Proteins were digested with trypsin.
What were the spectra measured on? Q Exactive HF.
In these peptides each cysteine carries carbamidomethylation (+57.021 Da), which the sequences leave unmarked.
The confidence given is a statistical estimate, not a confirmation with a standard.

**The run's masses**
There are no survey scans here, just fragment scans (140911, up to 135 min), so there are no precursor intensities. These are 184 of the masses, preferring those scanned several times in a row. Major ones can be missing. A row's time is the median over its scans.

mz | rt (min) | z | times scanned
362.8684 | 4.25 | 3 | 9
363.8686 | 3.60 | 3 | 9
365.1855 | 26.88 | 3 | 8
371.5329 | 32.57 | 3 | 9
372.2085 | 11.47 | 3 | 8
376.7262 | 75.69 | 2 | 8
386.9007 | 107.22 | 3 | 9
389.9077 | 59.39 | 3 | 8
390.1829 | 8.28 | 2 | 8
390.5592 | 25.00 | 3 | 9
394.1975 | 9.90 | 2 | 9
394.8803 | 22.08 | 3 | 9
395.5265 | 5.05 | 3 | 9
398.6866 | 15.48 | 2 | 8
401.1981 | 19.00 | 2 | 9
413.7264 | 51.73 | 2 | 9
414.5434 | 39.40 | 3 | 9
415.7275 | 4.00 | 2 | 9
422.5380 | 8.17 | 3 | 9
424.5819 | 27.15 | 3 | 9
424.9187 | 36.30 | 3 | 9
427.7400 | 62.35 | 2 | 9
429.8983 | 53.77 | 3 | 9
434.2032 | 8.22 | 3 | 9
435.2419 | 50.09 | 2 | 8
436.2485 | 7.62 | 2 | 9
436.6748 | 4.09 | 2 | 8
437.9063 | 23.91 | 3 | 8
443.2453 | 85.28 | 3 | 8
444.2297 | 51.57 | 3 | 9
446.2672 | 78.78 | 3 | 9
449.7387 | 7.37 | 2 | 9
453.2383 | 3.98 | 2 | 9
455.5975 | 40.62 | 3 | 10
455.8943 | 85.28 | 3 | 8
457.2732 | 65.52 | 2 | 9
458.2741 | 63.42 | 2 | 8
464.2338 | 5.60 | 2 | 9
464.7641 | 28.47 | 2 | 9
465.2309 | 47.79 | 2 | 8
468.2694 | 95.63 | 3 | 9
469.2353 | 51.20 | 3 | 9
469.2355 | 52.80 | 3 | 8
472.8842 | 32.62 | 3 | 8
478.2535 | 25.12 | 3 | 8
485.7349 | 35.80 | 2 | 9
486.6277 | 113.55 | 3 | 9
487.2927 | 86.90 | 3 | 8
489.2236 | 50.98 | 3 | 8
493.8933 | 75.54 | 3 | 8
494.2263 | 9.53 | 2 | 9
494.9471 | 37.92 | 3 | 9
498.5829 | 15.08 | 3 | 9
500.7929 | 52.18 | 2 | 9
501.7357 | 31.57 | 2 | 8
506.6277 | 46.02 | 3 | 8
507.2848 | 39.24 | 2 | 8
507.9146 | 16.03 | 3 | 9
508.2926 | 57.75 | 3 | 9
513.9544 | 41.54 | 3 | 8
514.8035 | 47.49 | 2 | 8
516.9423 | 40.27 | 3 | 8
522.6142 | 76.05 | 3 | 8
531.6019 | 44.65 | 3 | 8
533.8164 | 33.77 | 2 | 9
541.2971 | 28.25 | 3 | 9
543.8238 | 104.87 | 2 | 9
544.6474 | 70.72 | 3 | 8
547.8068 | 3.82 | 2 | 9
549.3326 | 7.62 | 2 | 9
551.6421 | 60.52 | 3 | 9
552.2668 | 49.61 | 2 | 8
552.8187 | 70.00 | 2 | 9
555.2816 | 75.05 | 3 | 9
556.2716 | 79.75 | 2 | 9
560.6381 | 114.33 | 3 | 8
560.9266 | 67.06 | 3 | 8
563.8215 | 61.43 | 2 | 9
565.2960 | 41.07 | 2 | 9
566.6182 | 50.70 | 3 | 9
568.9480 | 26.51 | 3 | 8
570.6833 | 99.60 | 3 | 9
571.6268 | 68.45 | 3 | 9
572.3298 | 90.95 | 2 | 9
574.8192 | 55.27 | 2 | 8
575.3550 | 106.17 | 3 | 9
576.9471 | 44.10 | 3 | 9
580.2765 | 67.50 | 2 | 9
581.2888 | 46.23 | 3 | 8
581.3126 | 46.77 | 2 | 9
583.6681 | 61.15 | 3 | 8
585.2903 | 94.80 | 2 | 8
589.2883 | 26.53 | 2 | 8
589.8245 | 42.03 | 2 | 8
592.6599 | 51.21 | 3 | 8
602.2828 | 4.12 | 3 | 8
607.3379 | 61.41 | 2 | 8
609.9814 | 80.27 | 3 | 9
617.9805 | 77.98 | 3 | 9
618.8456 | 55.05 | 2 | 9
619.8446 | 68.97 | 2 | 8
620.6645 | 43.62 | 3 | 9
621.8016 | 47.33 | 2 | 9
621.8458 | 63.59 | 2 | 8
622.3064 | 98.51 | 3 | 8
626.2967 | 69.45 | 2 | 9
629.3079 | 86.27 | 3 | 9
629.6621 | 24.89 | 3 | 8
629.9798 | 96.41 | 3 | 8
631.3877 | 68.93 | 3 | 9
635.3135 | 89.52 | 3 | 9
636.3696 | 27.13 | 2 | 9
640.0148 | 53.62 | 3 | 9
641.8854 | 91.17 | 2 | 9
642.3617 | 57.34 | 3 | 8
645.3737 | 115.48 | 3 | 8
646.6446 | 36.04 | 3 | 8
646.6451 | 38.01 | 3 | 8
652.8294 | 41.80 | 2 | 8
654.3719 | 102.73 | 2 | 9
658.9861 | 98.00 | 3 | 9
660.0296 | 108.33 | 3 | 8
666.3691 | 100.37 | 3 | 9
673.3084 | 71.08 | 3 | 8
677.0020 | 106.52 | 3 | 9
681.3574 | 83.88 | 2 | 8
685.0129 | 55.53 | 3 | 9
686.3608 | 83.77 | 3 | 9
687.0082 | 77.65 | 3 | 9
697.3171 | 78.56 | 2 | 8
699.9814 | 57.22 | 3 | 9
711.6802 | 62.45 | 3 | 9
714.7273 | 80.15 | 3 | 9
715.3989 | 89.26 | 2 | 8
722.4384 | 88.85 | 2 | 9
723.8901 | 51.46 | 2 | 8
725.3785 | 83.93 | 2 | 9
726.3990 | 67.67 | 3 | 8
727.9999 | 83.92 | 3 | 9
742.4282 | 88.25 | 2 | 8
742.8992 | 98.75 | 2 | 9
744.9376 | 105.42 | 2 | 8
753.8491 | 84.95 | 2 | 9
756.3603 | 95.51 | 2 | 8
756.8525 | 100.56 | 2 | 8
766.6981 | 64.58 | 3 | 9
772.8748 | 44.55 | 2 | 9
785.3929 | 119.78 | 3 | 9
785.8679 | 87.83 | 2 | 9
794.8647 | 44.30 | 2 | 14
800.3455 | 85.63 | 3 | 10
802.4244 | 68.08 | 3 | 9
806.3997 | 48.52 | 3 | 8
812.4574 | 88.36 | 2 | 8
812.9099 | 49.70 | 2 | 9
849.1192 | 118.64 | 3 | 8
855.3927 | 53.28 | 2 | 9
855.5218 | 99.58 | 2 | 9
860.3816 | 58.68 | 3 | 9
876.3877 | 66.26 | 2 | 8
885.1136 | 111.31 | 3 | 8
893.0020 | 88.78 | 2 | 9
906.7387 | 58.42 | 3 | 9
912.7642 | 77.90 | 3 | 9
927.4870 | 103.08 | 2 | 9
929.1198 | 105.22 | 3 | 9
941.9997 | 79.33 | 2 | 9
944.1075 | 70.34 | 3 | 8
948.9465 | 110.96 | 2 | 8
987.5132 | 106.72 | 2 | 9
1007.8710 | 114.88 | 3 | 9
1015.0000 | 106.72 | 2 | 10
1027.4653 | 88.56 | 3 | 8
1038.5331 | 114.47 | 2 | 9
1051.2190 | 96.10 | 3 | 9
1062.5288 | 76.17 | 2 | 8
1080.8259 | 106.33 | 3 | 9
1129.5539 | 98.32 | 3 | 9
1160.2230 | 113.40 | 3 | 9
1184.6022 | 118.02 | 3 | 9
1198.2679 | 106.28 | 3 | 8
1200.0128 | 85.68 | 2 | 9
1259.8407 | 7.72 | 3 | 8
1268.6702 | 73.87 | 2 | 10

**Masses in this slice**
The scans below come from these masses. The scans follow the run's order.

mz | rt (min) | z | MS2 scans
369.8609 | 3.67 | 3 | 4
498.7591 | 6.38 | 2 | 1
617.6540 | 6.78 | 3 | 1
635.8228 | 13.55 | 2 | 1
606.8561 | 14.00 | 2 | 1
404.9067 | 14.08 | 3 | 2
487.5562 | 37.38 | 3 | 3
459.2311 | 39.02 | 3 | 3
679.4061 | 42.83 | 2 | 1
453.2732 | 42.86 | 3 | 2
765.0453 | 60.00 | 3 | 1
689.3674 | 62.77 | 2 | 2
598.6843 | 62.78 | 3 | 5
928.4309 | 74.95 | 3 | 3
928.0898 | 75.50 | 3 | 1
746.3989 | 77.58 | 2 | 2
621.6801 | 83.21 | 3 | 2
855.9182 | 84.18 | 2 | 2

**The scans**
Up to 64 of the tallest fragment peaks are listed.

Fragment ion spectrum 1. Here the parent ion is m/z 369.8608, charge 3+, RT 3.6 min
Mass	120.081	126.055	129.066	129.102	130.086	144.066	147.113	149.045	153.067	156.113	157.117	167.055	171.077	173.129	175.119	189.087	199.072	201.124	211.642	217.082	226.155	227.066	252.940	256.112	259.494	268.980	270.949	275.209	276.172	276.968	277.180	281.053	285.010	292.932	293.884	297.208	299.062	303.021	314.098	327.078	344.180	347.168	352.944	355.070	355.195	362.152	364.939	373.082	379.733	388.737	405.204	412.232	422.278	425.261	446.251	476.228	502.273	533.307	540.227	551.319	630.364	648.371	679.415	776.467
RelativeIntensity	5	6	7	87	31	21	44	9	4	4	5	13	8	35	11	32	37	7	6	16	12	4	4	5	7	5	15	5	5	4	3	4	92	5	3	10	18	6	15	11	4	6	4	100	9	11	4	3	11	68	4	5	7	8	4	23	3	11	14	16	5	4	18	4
Labelled peaks: F immonium 120.081 | y1-H2O 129.102 | y1-NH3 130.086 | y1 147.113 | a2 189.087 | b2-H2O 199.072 | y3(2+) 211.642 | b2 217.082 | y6(3+) 259.494 | y2 275.209 | b3-H2O 314.098 | int. PKE 355.195 | y6-H2O(2+) 379.733 | y6(2+) 388.737 | y3 422.278 | y7(2+) 446.251 | y4-H2O 533.307 | b5-NH3 540.227 | y4 551.319 | int. PKEFK 630.364 | y5 679.415 | y6 776.467
Interpretation: DTDPKEFKK 0.99

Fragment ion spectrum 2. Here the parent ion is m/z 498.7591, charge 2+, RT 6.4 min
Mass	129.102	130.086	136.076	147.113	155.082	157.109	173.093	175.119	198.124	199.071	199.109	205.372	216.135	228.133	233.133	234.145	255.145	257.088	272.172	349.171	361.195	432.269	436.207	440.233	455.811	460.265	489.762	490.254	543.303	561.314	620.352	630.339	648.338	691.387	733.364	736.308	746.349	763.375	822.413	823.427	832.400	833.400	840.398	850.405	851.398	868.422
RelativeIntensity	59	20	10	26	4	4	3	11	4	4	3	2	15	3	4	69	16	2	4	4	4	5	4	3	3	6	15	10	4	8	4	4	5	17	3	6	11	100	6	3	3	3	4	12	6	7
Labelled peaks: y1-H2O 129.102 | y1-NH3 130.086 | y1 147.113 | y2-H2O 216.135 | y2 234.145 | y3 349.171 | b3 361.195 | a4 432.269 | y4 436.207 | b4 460.265 | precursor-H2O(2+) 489.762 | precursor-NH3(2+) 490.254 | b5-H2O 543.303 | b5 561.314 | a6 620.352 | b6-H2O 630.339 | b6 648.338 | b7-NH3 746.349 | b7 763.375 | a8 822.413 | b8-H2O 832.400 | b8-H2O isotope 833.400 | y8 840.398 | b8 850.405
Interpretation: RGFVTSDSK 0.99

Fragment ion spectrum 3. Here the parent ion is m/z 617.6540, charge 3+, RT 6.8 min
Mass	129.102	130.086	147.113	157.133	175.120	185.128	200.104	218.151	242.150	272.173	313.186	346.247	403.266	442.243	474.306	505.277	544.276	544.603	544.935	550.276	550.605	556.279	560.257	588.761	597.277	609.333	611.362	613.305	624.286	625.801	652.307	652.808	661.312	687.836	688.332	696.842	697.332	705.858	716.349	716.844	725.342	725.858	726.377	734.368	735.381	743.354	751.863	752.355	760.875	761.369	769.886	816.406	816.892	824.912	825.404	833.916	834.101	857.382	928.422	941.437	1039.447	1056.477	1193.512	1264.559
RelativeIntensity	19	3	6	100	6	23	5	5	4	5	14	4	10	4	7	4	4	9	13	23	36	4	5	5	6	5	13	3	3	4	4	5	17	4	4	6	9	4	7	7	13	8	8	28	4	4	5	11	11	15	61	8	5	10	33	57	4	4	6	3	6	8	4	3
Labelled peaks: y1-H2O 129.102 | y1-NH3 130.086 | y1 147.113 | a2 157.133 | b2 185.128 | int. QA 200.104 | y2 218.151 | int. IQ 242.150 | b3 313.186 | y3 346.247 | y4 403.266 | int. GIRD 442.243 | y5 474.306 | y16(3+) 556.279 | y6 611.362 | y13(2+) 705.858 | y14-NH3(2+) 725.858 | y14(2+) 734.368 | y15-H2O(2+) 760.875 | y15-NH3(2+) 761.369 | y15(2+) 769.886 | y16-H2O(2+) 824.912 | y16-NH3(2+) 825.404 | y16(2+) 833.916
Interpretation: AIQAGNGIRDEDHAGKAK 0.99

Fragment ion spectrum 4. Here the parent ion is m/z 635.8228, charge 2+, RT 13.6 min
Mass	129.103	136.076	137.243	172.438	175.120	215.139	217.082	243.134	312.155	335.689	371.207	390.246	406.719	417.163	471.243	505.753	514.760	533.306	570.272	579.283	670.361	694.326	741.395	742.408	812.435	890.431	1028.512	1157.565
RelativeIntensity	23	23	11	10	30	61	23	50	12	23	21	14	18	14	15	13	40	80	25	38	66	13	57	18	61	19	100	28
Labelled peaks: y1 175.120 | a2 215.139 | int. ES 217.082 | b2 243.134 | b3-H2O 312.155 | y6(2+) 335.689 | y7(2+) 371.207 | y8(2+) 406.719 | int. ESEA 417.163 | y9(2+) 471.243 | y10-H2O(2+) 505.753 | y10(2+) 514.760 | y5 533.306 | y11-H2O(2+) 570.272 | y11(2+) 579.283 | y6 670.361 | y7 741.395 | y8 812.435 | y10 1028.512 | y11 1157.565
Interpretation: IESEAAHGTVTR 0.75; LESEAAHGTVTR 0.20

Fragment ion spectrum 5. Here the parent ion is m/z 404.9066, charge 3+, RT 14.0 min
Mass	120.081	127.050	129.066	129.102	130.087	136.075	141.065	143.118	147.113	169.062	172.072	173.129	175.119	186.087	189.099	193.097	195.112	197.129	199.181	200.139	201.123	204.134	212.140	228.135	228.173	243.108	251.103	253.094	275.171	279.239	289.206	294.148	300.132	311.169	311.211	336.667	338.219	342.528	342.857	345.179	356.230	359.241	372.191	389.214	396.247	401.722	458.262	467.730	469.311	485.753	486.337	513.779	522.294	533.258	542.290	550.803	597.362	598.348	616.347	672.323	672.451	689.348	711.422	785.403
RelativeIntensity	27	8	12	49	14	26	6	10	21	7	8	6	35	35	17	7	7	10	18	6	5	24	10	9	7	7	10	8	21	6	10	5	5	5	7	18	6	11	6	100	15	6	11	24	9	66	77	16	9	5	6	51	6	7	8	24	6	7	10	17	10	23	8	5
Labelled peaks: y1-H2O 129.102 | y1-NH3 130.087 | y1 147.113 | y4(2+) 195.112 | y2 204.134 | b2 228.173 | y3 275.171 | b3-H2O 338.219 | b3 356.230 | y4-NH3 372.191 | y4 389.214 | b4 469.311 | b5 597.362 | y6 616.347 | b6 711.422
Interpretation: KVQLQNINAGK 0.99

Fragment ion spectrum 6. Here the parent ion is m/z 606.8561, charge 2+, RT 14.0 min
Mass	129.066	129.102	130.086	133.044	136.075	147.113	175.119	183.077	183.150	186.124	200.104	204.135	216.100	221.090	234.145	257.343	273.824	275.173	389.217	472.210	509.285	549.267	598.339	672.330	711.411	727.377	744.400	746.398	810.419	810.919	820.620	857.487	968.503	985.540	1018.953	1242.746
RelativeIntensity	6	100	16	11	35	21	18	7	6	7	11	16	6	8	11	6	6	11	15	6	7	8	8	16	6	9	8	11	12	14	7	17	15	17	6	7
The same neutral mass as scan 5, in a different charge state and at about the same time. Shared peaks include that scan's b6, y1, y2, y3 and y4.
Labelled peaks: y1-H2O 129.102 | y1-NH3 130.086 | y1 147.113 | y2-H2O 186.124 | y2 204.135 | y3 275.173 | y4 389.217 | precursor-NH3(2+) 598.339 | b6 711.411 | y7-NH3 727.377 | y7 744.400 | y8 857.487 | y9-NH3 968.503 | y9 985.540
Interpretation: KVQLQNINAGK 0.99

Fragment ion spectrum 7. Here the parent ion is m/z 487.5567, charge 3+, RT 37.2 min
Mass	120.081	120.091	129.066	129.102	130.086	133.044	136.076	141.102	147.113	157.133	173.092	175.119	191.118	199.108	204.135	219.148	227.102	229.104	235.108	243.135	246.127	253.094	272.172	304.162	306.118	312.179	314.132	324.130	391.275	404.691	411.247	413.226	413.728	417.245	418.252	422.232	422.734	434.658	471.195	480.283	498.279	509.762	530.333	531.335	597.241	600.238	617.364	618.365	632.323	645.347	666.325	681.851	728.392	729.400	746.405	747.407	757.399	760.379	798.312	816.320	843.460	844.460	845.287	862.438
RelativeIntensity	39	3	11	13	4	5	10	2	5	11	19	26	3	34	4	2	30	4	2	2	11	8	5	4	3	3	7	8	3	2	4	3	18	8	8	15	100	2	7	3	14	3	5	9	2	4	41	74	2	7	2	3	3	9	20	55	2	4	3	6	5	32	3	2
Labelled peaks: F immonium 120.081 | y1 175.119 | b2 253.094 | b3-H2O 306.118 | y2 312.179 | b3 324.130 | y3 411.247 | b4 471.195 | y4 498.279 | b5 600.238 | y5 645.347 | y6 760.379 | b7-H2O 798.312 | b7 816.320
Interpretation: HDAFETDFSVHR 0.99

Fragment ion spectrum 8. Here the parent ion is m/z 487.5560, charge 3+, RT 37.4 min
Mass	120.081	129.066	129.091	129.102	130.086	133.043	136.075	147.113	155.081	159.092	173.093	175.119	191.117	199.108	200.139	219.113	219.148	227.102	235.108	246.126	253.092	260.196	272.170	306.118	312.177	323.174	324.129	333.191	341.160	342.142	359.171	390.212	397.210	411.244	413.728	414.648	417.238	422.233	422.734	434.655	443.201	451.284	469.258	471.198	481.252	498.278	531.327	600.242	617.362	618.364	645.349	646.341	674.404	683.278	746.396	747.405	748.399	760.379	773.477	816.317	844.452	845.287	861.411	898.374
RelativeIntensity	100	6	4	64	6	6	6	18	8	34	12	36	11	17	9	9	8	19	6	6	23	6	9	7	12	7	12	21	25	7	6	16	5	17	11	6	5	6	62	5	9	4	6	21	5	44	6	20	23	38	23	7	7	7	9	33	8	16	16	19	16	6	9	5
Same precursor as scan 7 and at about the same time. Recurring here: that scan's b5, b7, y1, y2, y3, y4, y5 and y6.
Labelled peaks: F immonium 120.081 | y1 175.119 | b4-H2O(2+) 227.102 | b2 253.092 | b3-H2O 306.118 | y2 312.177 | y5(2+) 323.174 | b3 324.129 | b6-H2O(2+) 342.142 | y3 411.244 | a4 443.201 | b4 471.198 | y4-NH3 481.252 | y4 498.278 | b5 600.242 | y5 645.349 | b6-H2O 683.278 | y6 760.379 | b7 816.317 | y7 861.411
Interpretation: HDAFETDFSVHR 0.99

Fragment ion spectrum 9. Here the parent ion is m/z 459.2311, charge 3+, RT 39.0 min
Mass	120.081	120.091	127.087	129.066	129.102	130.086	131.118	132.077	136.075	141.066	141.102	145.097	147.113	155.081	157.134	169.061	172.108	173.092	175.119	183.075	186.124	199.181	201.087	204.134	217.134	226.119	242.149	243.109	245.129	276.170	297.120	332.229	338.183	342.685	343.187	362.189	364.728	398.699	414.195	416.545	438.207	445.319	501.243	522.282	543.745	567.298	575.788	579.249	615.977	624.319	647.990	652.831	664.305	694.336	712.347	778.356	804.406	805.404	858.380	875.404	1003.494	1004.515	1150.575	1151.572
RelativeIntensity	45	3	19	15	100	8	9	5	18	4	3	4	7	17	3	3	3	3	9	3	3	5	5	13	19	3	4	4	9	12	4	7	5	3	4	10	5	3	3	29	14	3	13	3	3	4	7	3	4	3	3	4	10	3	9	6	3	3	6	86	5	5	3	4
Labelled peaks: F immonium 120.081 | b2 129.066 | Y immonium 136.075 | b3 226.119 | y2 338.183 | y9(3+) 416.545 | y6(2+) 438.207 | y3 501.243 | y8(2+) 575.788 | y9(2+) 624.319 | y10(2+) 652.831 | y4 664.305 | int. PNYYR 694.336 | y5 778.356 | y6-NH3 858.380 | y6 875.404 | y7 1003.494 | y8 1150.575 | y8 isotope 1151.572
Interpretation: AGPFKPNYYRY 0.99

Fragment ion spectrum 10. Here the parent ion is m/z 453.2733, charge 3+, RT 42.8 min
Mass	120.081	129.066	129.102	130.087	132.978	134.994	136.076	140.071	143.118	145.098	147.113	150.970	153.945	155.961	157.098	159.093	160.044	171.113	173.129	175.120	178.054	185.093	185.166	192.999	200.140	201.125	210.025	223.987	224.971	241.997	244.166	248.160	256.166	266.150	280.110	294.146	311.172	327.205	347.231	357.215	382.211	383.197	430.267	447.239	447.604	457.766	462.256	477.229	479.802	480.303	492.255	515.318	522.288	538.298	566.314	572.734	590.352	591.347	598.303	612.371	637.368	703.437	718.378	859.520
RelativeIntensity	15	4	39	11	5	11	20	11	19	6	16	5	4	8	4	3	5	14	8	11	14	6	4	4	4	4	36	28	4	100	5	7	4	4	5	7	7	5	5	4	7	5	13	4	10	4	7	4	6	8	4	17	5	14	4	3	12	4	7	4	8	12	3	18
Labelled peaks: y1-H2O 129.102 | y1-NH3 130.087 | y1 147.113 | y2 248.160 | int. VGV 256.166 | b3-H2O 311.172 | int. VAVG 327.205 | y3 347.231 | int. IKD 357.215 | b4-H2O 382.211 | b4-NH3 383.197 | y8(2+) 430.267 | precursor-NH3(3+) 447.604 | y4 462.256 | y9(2+) 479.802 | y10(2+) 515.318 | b6-H2O 538.298 | y5 590.352 | b7-H2O 637.368 | y6 703.437 | y8 859.520
Interpretation: QTVAVGVIKDVTK 0.99

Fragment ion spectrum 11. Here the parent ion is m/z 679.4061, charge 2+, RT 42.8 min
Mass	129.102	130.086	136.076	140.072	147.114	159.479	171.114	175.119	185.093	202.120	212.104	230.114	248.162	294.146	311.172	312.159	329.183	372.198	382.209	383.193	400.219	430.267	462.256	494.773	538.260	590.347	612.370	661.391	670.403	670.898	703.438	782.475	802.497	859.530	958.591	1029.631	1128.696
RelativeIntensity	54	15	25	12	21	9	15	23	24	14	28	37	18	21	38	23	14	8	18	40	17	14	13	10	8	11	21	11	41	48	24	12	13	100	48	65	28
The same neutral mass as scan 10, in a different charge state and at about the same time. Recurring here: that scan's y1, y2, y4, y5, y6, y8 and y8(2+).
Labelled peaks: y1-H2O 129.102 | y1-NH3 130.086 | y1 147.114 | int. VA 171.114 | a2 202.120 | b2-H2O 212.104 | b2 230.114 | y2 248.162 | b3-H2O 311.172 | b3-NH3 312.159 | b3 329.183 | b4-H2O 382.209 | b4-NH3 383.193 | b4 400.219 | y8(2+) 430.267 | y4 462.256 | y5 590.347 | precursor-H2O(2+) 670.403 | precursor-NH3(2+) 670.898 | y6 703.438 | y7 802.497 | y8 859.530 | y9 958.591 | y10 1029.631 | y11 1128.696
Interpretation: QTVAVGVIKDVTK 0.99

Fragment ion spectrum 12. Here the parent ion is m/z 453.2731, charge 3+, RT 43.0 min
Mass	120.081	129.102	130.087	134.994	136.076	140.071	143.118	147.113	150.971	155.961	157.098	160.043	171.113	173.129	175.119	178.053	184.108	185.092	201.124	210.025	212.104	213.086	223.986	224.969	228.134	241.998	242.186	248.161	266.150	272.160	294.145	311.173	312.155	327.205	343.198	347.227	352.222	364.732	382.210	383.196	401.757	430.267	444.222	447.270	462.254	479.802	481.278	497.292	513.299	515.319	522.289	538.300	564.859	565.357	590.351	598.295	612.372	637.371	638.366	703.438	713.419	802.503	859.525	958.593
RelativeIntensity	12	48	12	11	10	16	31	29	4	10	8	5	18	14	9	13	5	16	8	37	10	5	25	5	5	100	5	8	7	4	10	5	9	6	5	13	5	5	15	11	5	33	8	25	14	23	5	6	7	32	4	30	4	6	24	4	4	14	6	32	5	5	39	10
Same neutral mass as scan 11, at another charge and at about the same time. The peaks in common include scan 11's y2, y4, y5, y6, y7, y8, y8(2+) and y9.
Labelled peaks: y1-H2O 129.102 | y1-NH3 130.087 | int. VA-CO 143.118 | y1 147.113 | int. VG 157.098 | int. VA 171.113 | int. TV-CO 173.129 | int. TV 201.124 | b2-H2O 212.104 | b2-NH3 213.086 | int. AVG 228.134 | int. IK 242.186 | y2 248.161 | int. TVA 272.160 | b3-H2O 311.173 | b3-NH3 312.155 | int. VAVG 327.205 | int. KDV 343.198 | y3 347.227 | y6(2+) 352.222 | b4-H2O 382.210 | b4-NH3 383.196 | y7(2+) 401.757 | y8(2+) 430.267 | precursor-H2O(3+) 447.270 | y4 462.254 | y9(2+) 479.802 | b5-H2O 481.278 | b10-H2O(2+) 497.292 | y10(2+) 515.319 | b6-H2O 538.300 | y11(2+) 564.859 | y11(2+) isotope 565.357 | y5 590.351 | b7-H2O 637.371 | y6 703.438 | y7 802.503 | y8 859.525 | y9 958.593
Interpretation: QTVAVGVIKDVTK 0.99

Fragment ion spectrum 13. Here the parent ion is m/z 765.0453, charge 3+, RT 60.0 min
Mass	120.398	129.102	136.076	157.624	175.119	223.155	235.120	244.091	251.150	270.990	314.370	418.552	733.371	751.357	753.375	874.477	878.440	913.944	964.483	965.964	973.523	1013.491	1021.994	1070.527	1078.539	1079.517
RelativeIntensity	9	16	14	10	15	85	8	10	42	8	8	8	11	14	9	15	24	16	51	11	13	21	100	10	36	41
Labelled peaks: Y immonium 136.076 | y1 175.119 | a2 223.155 | b2 251.150 | y15(2+) 878.440 | y16(2+) 913.944 | y17(2+) 964.483 | y18-NH3(2+) 1013.491 | y18(2+) 1021.994 | y19(2+) 1078.539
Interpretation: HIDTAYSYLNEEAVGEGIRR 0.90

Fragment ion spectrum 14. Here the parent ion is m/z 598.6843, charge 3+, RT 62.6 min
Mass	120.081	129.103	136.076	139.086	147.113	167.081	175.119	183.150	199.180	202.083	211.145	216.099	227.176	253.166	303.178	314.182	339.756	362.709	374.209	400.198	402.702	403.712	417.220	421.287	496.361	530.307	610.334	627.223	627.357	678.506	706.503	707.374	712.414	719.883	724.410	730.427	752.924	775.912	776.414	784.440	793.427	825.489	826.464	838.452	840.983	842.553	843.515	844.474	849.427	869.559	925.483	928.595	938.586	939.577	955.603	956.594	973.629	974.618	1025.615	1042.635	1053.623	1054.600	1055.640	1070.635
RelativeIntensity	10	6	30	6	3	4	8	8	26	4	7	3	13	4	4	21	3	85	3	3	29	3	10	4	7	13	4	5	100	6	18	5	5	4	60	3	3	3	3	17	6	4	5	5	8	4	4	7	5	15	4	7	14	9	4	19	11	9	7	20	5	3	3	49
Labelled peaks: Y immonium 136.076 | y1 175.119 | int. PL-CO 183.150 | a2 199.180 | int. SN 202.083 | int. PL 211.145 | b2 227.176 | y3 303.178 | y6(2+) 314.182 | y7(2+) 362.709 | int. PLY 374.209 | y4-NH3 400.198 | y4 417.220 | b4 496.361 | y5 530.307 | y6-NH3 610.334 | y6 627.357 | a6 678.506 | b6 706.503 | y7 724.410 | y14(2+) 784.440 | y8 838.452 | y15(2+) 840.983 | b7 869.559 | y9 925.483 | a8 928.595 | b8-H2O 938.586 | b8 956.594 | a9 1042.635 | b9 1070.635
Interpretation: ILIRPLYSNPPINGAR 0.99

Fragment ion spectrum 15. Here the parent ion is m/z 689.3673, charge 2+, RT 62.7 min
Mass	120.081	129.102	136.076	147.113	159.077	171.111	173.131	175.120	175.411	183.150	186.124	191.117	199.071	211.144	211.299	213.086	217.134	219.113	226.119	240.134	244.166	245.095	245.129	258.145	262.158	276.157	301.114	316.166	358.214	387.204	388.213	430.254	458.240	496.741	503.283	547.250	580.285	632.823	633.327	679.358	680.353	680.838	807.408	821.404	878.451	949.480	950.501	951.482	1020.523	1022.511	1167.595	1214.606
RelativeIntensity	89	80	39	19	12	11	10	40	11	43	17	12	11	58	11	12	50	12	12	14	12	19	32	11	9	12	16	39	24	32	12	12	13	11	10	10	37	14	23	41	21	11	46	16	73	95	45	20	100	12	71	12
Labelled peaks: F immonium 120.081 | Y immonium 136.076 | y1 175.120 | a2 183.150 | int. FA-CO 191.117 | b2 211.144 | int. PF-CO 217.134 | int. FA 219.113 | int. PF 245.129 | int. PFA 316.166 | b3 358.214 | int. PFAA 387.204 | int. PFAAA 458.240 | y5 580.285 | y12(2+) 632.823 | y6 679.358 | precursor-H2O(2+) 680.353 | y7 807.408 | y8 878.451 | y9 949.480 | y10 1020.523 | y11 1167.595
Interpretation: LPFAAAQVGNAYR 0.99

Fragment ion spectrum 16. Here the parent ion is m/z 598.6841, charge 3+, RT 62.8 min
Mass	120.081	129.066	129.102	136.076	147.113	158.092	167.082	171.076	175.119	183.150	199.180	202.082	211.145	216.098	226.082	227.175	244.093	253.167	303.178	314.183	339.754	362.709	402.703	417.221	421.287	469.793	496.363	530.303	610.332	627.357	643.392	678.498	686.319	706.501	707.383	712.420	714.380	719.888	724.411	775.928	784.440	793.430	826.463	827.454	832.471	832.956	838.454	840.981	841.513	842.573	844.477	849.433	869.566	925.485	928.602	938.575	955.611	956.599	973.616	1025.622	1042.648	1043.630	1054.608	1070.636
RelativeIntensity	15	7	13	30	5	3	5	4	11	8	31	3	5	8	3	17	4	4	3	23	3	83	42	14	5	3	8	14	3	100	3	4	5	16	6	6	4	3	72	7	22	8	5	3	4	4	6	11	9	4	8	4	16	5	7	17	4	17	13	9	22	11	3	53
Same precursor as scan 14 and at about the same time. The peaks in common include that scan's y6, y6(2+), y7, y7(2+), y8, y9, y14(2+) and y15(2+).
Labelled peaks: int. GA 129.066 | Y immonium 136.076 | y1-NH3 158.092 | y1 175.119 | int. PL-CO 183.150 | a2 199.180 | int. SN 202.082 | int. PL 211.145 | b2 227.175 | y3 303.178 | y6(2+) 314.183 | y7(2+) 362.709 | y4 417.221 | b8-H2O(2+) 469.793 | b4 496.363 | y5 530.303 | y6-NH3 610.332 | y6 627.357 | b6 706.501 | y7-NH3 707.383 | y7 724.411 | y14-NH3(2+) 775.928 | y14(2+) 784.440 | y15-NH3(2+) 832.471 | y8 838.454 | y15(2+) 840.981 | b7 869.566 | y9 925.485 | a8 928.602 | b8-H2O 938.575 | b8 956.599 | a9 1042.648 | b9 1070.636
Interpretation: ILIRPLYSNPPINGAR 0.99

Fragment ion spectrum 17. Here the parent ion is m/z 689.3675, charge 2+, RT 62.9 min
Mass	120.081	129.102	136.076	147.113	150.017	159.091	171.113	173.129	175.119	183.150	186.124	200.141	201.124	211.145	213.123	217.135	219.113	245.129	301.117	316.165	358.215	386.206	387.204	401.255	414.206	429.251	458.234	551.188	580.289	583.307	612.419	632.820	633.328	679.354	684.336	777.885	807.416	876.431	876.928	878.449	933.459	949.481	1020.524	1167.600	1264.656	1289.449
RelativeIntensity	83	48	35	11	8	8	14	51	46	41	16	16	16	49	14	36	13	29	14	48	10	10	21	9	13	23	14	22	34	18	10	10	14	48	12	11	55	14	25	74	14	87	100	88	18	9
Same precursor as scan 15 and at about the same time. Shared peaks include that scan's y5, y6, y7, y8, y9, y10, y11 and y12(2+).
Labelled peaks: F immonium 120.081 | Y immonium 136.076 | y1 175.119 | a2 183.150 | b2 211.145 | int. PF-CO 217.135 | int. FA 219.113 | int. PF 245.129 | int. PFA 316.165 | b3 358.215 | int. PFAA 387.204 | a4 401.255 | b4 429.251 | y5 580.289 | y12(2+) 632.820 | y12(2+) isotope 633.328 | y6 679.354 | y7 807.416 | y8 878.449 | y9 949.481 | y10 1020.524 | y11 1167.600 | y12 1264.656
Interpretation: LPFAAAQVGNAYR 0.99

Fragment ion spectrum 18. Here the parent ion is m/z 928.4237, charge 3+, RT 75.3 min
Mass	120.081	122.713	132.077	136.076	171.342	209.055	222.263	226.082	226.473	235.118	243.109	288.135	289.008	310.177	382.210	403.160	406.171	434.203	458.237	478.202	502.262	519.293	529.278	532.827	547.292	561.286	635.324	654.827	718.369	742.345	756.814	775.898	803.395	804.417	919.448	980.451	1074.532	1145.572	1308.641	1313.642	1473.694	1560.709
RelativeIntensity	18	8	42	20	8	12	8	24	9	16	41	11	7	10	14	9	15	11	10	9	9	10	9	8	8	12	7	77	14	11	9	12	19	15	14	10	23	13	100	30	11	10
Labelled peaks: F immonium 120.081 | Y immonium 136.076 | b2-NH3 226.082 | b2 243.109 | y2 310.177 | b3 406.171 | y4 561.286 | b8 980.451 | y9 1145.572 | y11 1313.642 | y12 1473.694 | y13 1560.709
Interpretation: NQYQLDAFNQSCPADQDIINHYK at M+1 0.90

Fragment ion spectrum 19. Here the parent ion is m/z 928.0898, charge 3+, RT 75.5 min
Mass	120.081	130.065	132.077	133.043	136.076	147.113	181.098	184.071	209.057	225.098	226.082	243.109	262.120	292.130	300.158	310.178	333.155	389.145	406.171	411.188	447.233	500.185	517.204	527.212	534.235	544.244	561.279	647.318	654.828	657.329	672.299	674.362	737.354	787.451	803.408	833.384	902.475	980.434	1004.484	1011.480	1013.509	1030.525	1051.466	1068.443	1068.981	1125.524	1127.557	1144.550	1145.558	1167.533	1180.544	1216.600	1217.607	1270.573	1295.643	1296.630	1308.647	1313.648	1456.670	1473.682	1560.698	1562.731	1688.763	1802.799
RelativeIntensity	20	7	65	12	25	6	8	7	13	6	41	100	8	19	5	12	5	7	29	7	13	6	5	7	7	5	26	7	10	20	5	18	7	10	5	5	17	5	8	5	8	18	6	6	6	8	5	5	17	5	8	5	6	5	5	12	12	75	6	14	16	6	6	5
Labelled peaks: F immonium 120.081 | C(cam) immonium 133.043 | Y immonium 136.076 | y1 147.113 | b2-H2O 225.098 | b2-NH3 226.082 | b2 243.109 | int. FN 262.120 | int. QY 292.130 | int. LDA 300.158 | y2 310.178 | int. AFN 333.155 | b3-NH3 389.145 | b3 406.171 | y3 447.233 | b4-NH3 517.204 | int. PADQD 527.212 | b4 534.235 | y4-NH3 544.244 | y4 561.279 | b5 647.318 | y11(2+) 657.329 | y5 674.362 | y12(2+) 737.354 | y6 787.451 | b7 833.384 | y7 902.475 | b8 980.434 | y8-NH3 1013.509 | y8 1030.525 | y9-H2O 1127.557 | y9 1145.558 | y20-NH3(2+) 1180.544 | y10 1216.600 | y10 isotope 1217.607 | y21(2+) 1270.573 | y11-H2O 1295.643 | y11-NH3 1296.630 | y11 1313.648 | y12-NH3 1456.670 | y12 1473.682 | y13 1560.698 | y14 1688.763 | y15 1802.799
Interpretation: NQYQLDAFNQSCPADQDIINHYK 0.99

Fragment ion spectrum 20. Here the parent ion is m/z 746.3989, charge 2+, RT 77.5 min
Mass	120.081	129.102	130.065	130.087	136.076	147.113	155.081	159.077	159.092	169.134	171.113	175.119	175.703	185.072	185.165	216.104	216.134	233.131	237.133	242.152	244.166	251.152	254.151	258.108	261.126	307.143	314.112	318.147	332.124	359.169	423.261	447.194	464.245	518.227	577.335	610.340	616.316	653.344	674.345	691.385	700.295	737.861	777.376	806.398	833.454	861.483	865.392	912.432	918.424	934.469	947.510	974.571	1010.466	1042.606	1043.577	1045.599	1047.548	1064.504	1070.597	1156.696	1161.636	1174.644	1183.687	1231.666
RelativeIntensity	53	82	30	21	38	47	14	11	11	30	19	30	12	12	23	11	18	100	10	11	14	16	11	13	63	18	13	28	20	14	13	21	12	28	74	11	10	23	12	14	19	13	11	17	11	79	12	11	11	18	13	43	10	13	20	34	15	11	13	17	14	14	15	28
Labelled peaks: y1-H2O 129.102 | y1-NH3 130.087 | Y immonium 136.076 | y1 147.113 | int. PG 155.081 | int. LG 171.113 | a2 233.131 | int. AIG 242.152 | b3-CH4SO 254.151 | int. GEA 258.108 | b2 261.126 | b3 318.147 | y3 423.261 | b4 447.194 | b5 518.227 | y5 577.335 | y6-NH3 674.345 | y6 691.385 | y8 861.483 | y9 974.571 | y10 1045.599 | y11 1174.644 | y12 1231.666
Interpretation: M[Oxidation]LGEAIGINPGYLK 0.99

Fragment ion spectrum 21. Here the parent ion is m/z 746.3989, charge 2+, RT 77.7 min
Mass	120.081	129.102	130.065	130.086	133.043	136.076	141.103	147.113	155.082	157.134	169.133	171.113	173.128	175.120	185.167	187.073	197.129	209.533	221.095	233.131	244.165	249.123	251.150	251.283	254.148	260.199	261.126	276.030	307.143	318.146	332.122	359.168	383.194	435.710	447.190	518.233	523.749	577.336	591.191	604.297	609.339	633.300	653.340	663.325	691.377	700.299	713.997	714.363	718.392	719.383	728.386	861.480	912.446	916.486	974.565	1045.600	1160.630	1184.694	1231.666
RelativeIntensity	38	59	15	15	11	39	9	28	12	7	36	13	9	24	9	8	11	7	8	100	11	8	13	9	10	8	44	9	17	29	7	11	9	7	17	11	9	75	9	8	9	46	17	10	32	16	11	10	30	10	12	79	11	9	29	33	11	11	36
Same precursor as scan 20 and at about the same time. Recurring here: scan 20's b5, y1, y5, y6, y8, y9, y10 and y12.
Labelled peaks: y1-H2O 129.102 | y1-NH3 130.086 | Y immonium 136.076 | y1 147.113 | int. PG 155.082 | int. LG 171.113 | int. GE 187.073 | b2-CH4SO 197.129 | a2 233.131 | b3-CH4SO 254.148 | y2 260.199 | b2 261.126 | b3 318.146 | b4-CH4SO 383.194 | b4 447.190 | b5 518.233 | y5 577.336 | y6 691.377 | y8 861.480 | y9 974.565 | y10 1045.600 | y12 1231.666
Interpretation: M[Oxidation]LGEAIGINPGYLK 0.99

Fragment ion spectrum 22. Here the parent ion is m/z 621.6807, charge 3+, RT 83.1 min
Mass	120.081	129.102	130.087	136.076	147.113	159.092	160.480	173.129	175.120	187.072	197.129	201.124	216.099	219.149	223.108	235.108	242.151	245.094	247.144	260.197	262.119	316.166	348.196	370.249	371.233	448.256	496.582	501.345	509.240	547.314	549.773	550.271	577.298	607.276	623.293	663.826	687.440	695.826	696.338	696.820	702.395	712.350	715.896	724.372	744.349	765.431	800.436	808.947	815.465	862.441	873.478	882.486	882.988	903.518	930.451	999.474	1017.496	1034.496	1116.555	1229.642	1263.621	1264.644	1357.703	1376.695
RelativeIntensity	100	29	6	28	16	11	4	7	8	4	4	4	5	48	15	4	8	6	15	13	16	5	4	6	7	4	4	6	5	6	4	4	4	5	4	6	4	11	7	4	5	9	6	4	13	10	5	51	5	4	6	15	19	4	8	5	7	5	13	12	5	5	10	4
Labelled peaks: F immonium 120.081 | y1-H2O 129.102 | y1-NH3 130.087 | y1 147.113 | a2 219.149 | int. FS 235.108 | int. LQ 242.151 | b2 247.144 | y2 260.197 | b3-H2O 316.166 | y3-NH3 371.233 | y4 501.345 | y6 687.440 | y12(2+) 715.896 | y13(2+) 765.431 | y14-NH3(2+) 800.436 | y14(2+) 808.947 | y15-H2O(2+) 873.478 | y15(2+) 882.486 | y15(2+) isotope 882.988 | y8 903.518 | b11 1263.621
Interpretation: VFSVLREESESVLQLK 0.99

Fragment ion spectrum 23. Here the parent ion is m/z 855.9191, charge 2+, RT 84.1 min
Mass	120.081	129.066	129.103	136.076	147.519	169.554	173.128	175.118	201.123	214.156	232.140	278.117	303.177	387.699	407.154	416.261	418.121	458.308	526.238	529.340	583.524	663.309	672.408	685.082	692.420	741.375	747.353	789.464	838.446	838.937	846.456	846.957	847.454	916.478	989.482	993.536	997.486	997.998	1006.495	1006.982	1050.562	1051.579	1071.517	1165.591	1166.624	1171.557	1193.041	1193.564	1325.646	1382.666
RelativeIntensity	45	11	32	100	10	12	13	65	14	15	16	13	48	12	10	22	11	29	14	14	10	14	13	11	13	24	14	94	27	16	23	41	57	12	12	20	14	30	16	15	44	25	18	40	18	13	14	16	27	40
Labelled peaks: F immonium 120.081 | int. AG 129.066 | Y immonium 136.076 | a2 173.128 | y1 175.118 | b2 201.123 | y2 232.140 | y3 303.177 | y4 416.261 | y5 529.340 | y12(2+) 663.309 | y6 692.420 | y14-NH3(2+) 747.353 | y7 789.464 | y9 993.536 | y10 1050.562 | y11 1165.591 | y12 1325.646 | y13 1382.666
Interpretation: LSQGCDGGFPYLIAGR 0.99

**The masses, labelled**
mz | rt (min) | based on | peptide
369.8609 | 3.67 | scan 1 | DTDPKEFKK
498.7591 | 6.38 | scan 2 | RGFVTSDSK
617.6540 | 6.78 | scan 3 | AIQAGNGIRDEDHAGKAK
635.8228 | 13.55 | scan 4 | IESEAAHGTVTR (I or L uncertain)
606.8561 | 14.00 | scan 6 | KVQLQNINAGK
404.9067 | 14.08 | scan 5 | KVQLQNINAGK
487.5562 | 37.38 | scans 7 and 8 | HDAFETDFSVHR
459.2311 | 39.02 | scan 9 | AGPFKPNYYRY
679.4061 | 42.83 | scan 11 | QTVAVGVIKDVTK
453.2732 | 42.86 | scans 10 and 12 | QTVAVGVIKDVTK
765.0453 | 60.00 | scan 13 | HIDTAYSYLNEEAVGEGIRR
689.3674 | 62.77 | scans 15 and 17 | LPFAAAQVGNAYR
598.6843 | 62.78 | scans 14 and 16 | ILIRPLYSNPPINGAR
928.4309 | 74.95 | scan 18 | NQYQLDAFNQSCPADQDIINHYK at M+1
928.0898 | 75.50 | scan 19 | NQYQLDAFNQSCPADQDIINHYK
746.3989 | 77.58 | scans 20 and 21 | M[Oxidation]LGEAIGINPGYLK
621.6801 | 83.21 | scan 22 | VFSVLREESESVLQLK
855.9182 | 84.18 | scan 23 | LSQGCDGGFPYLIAGR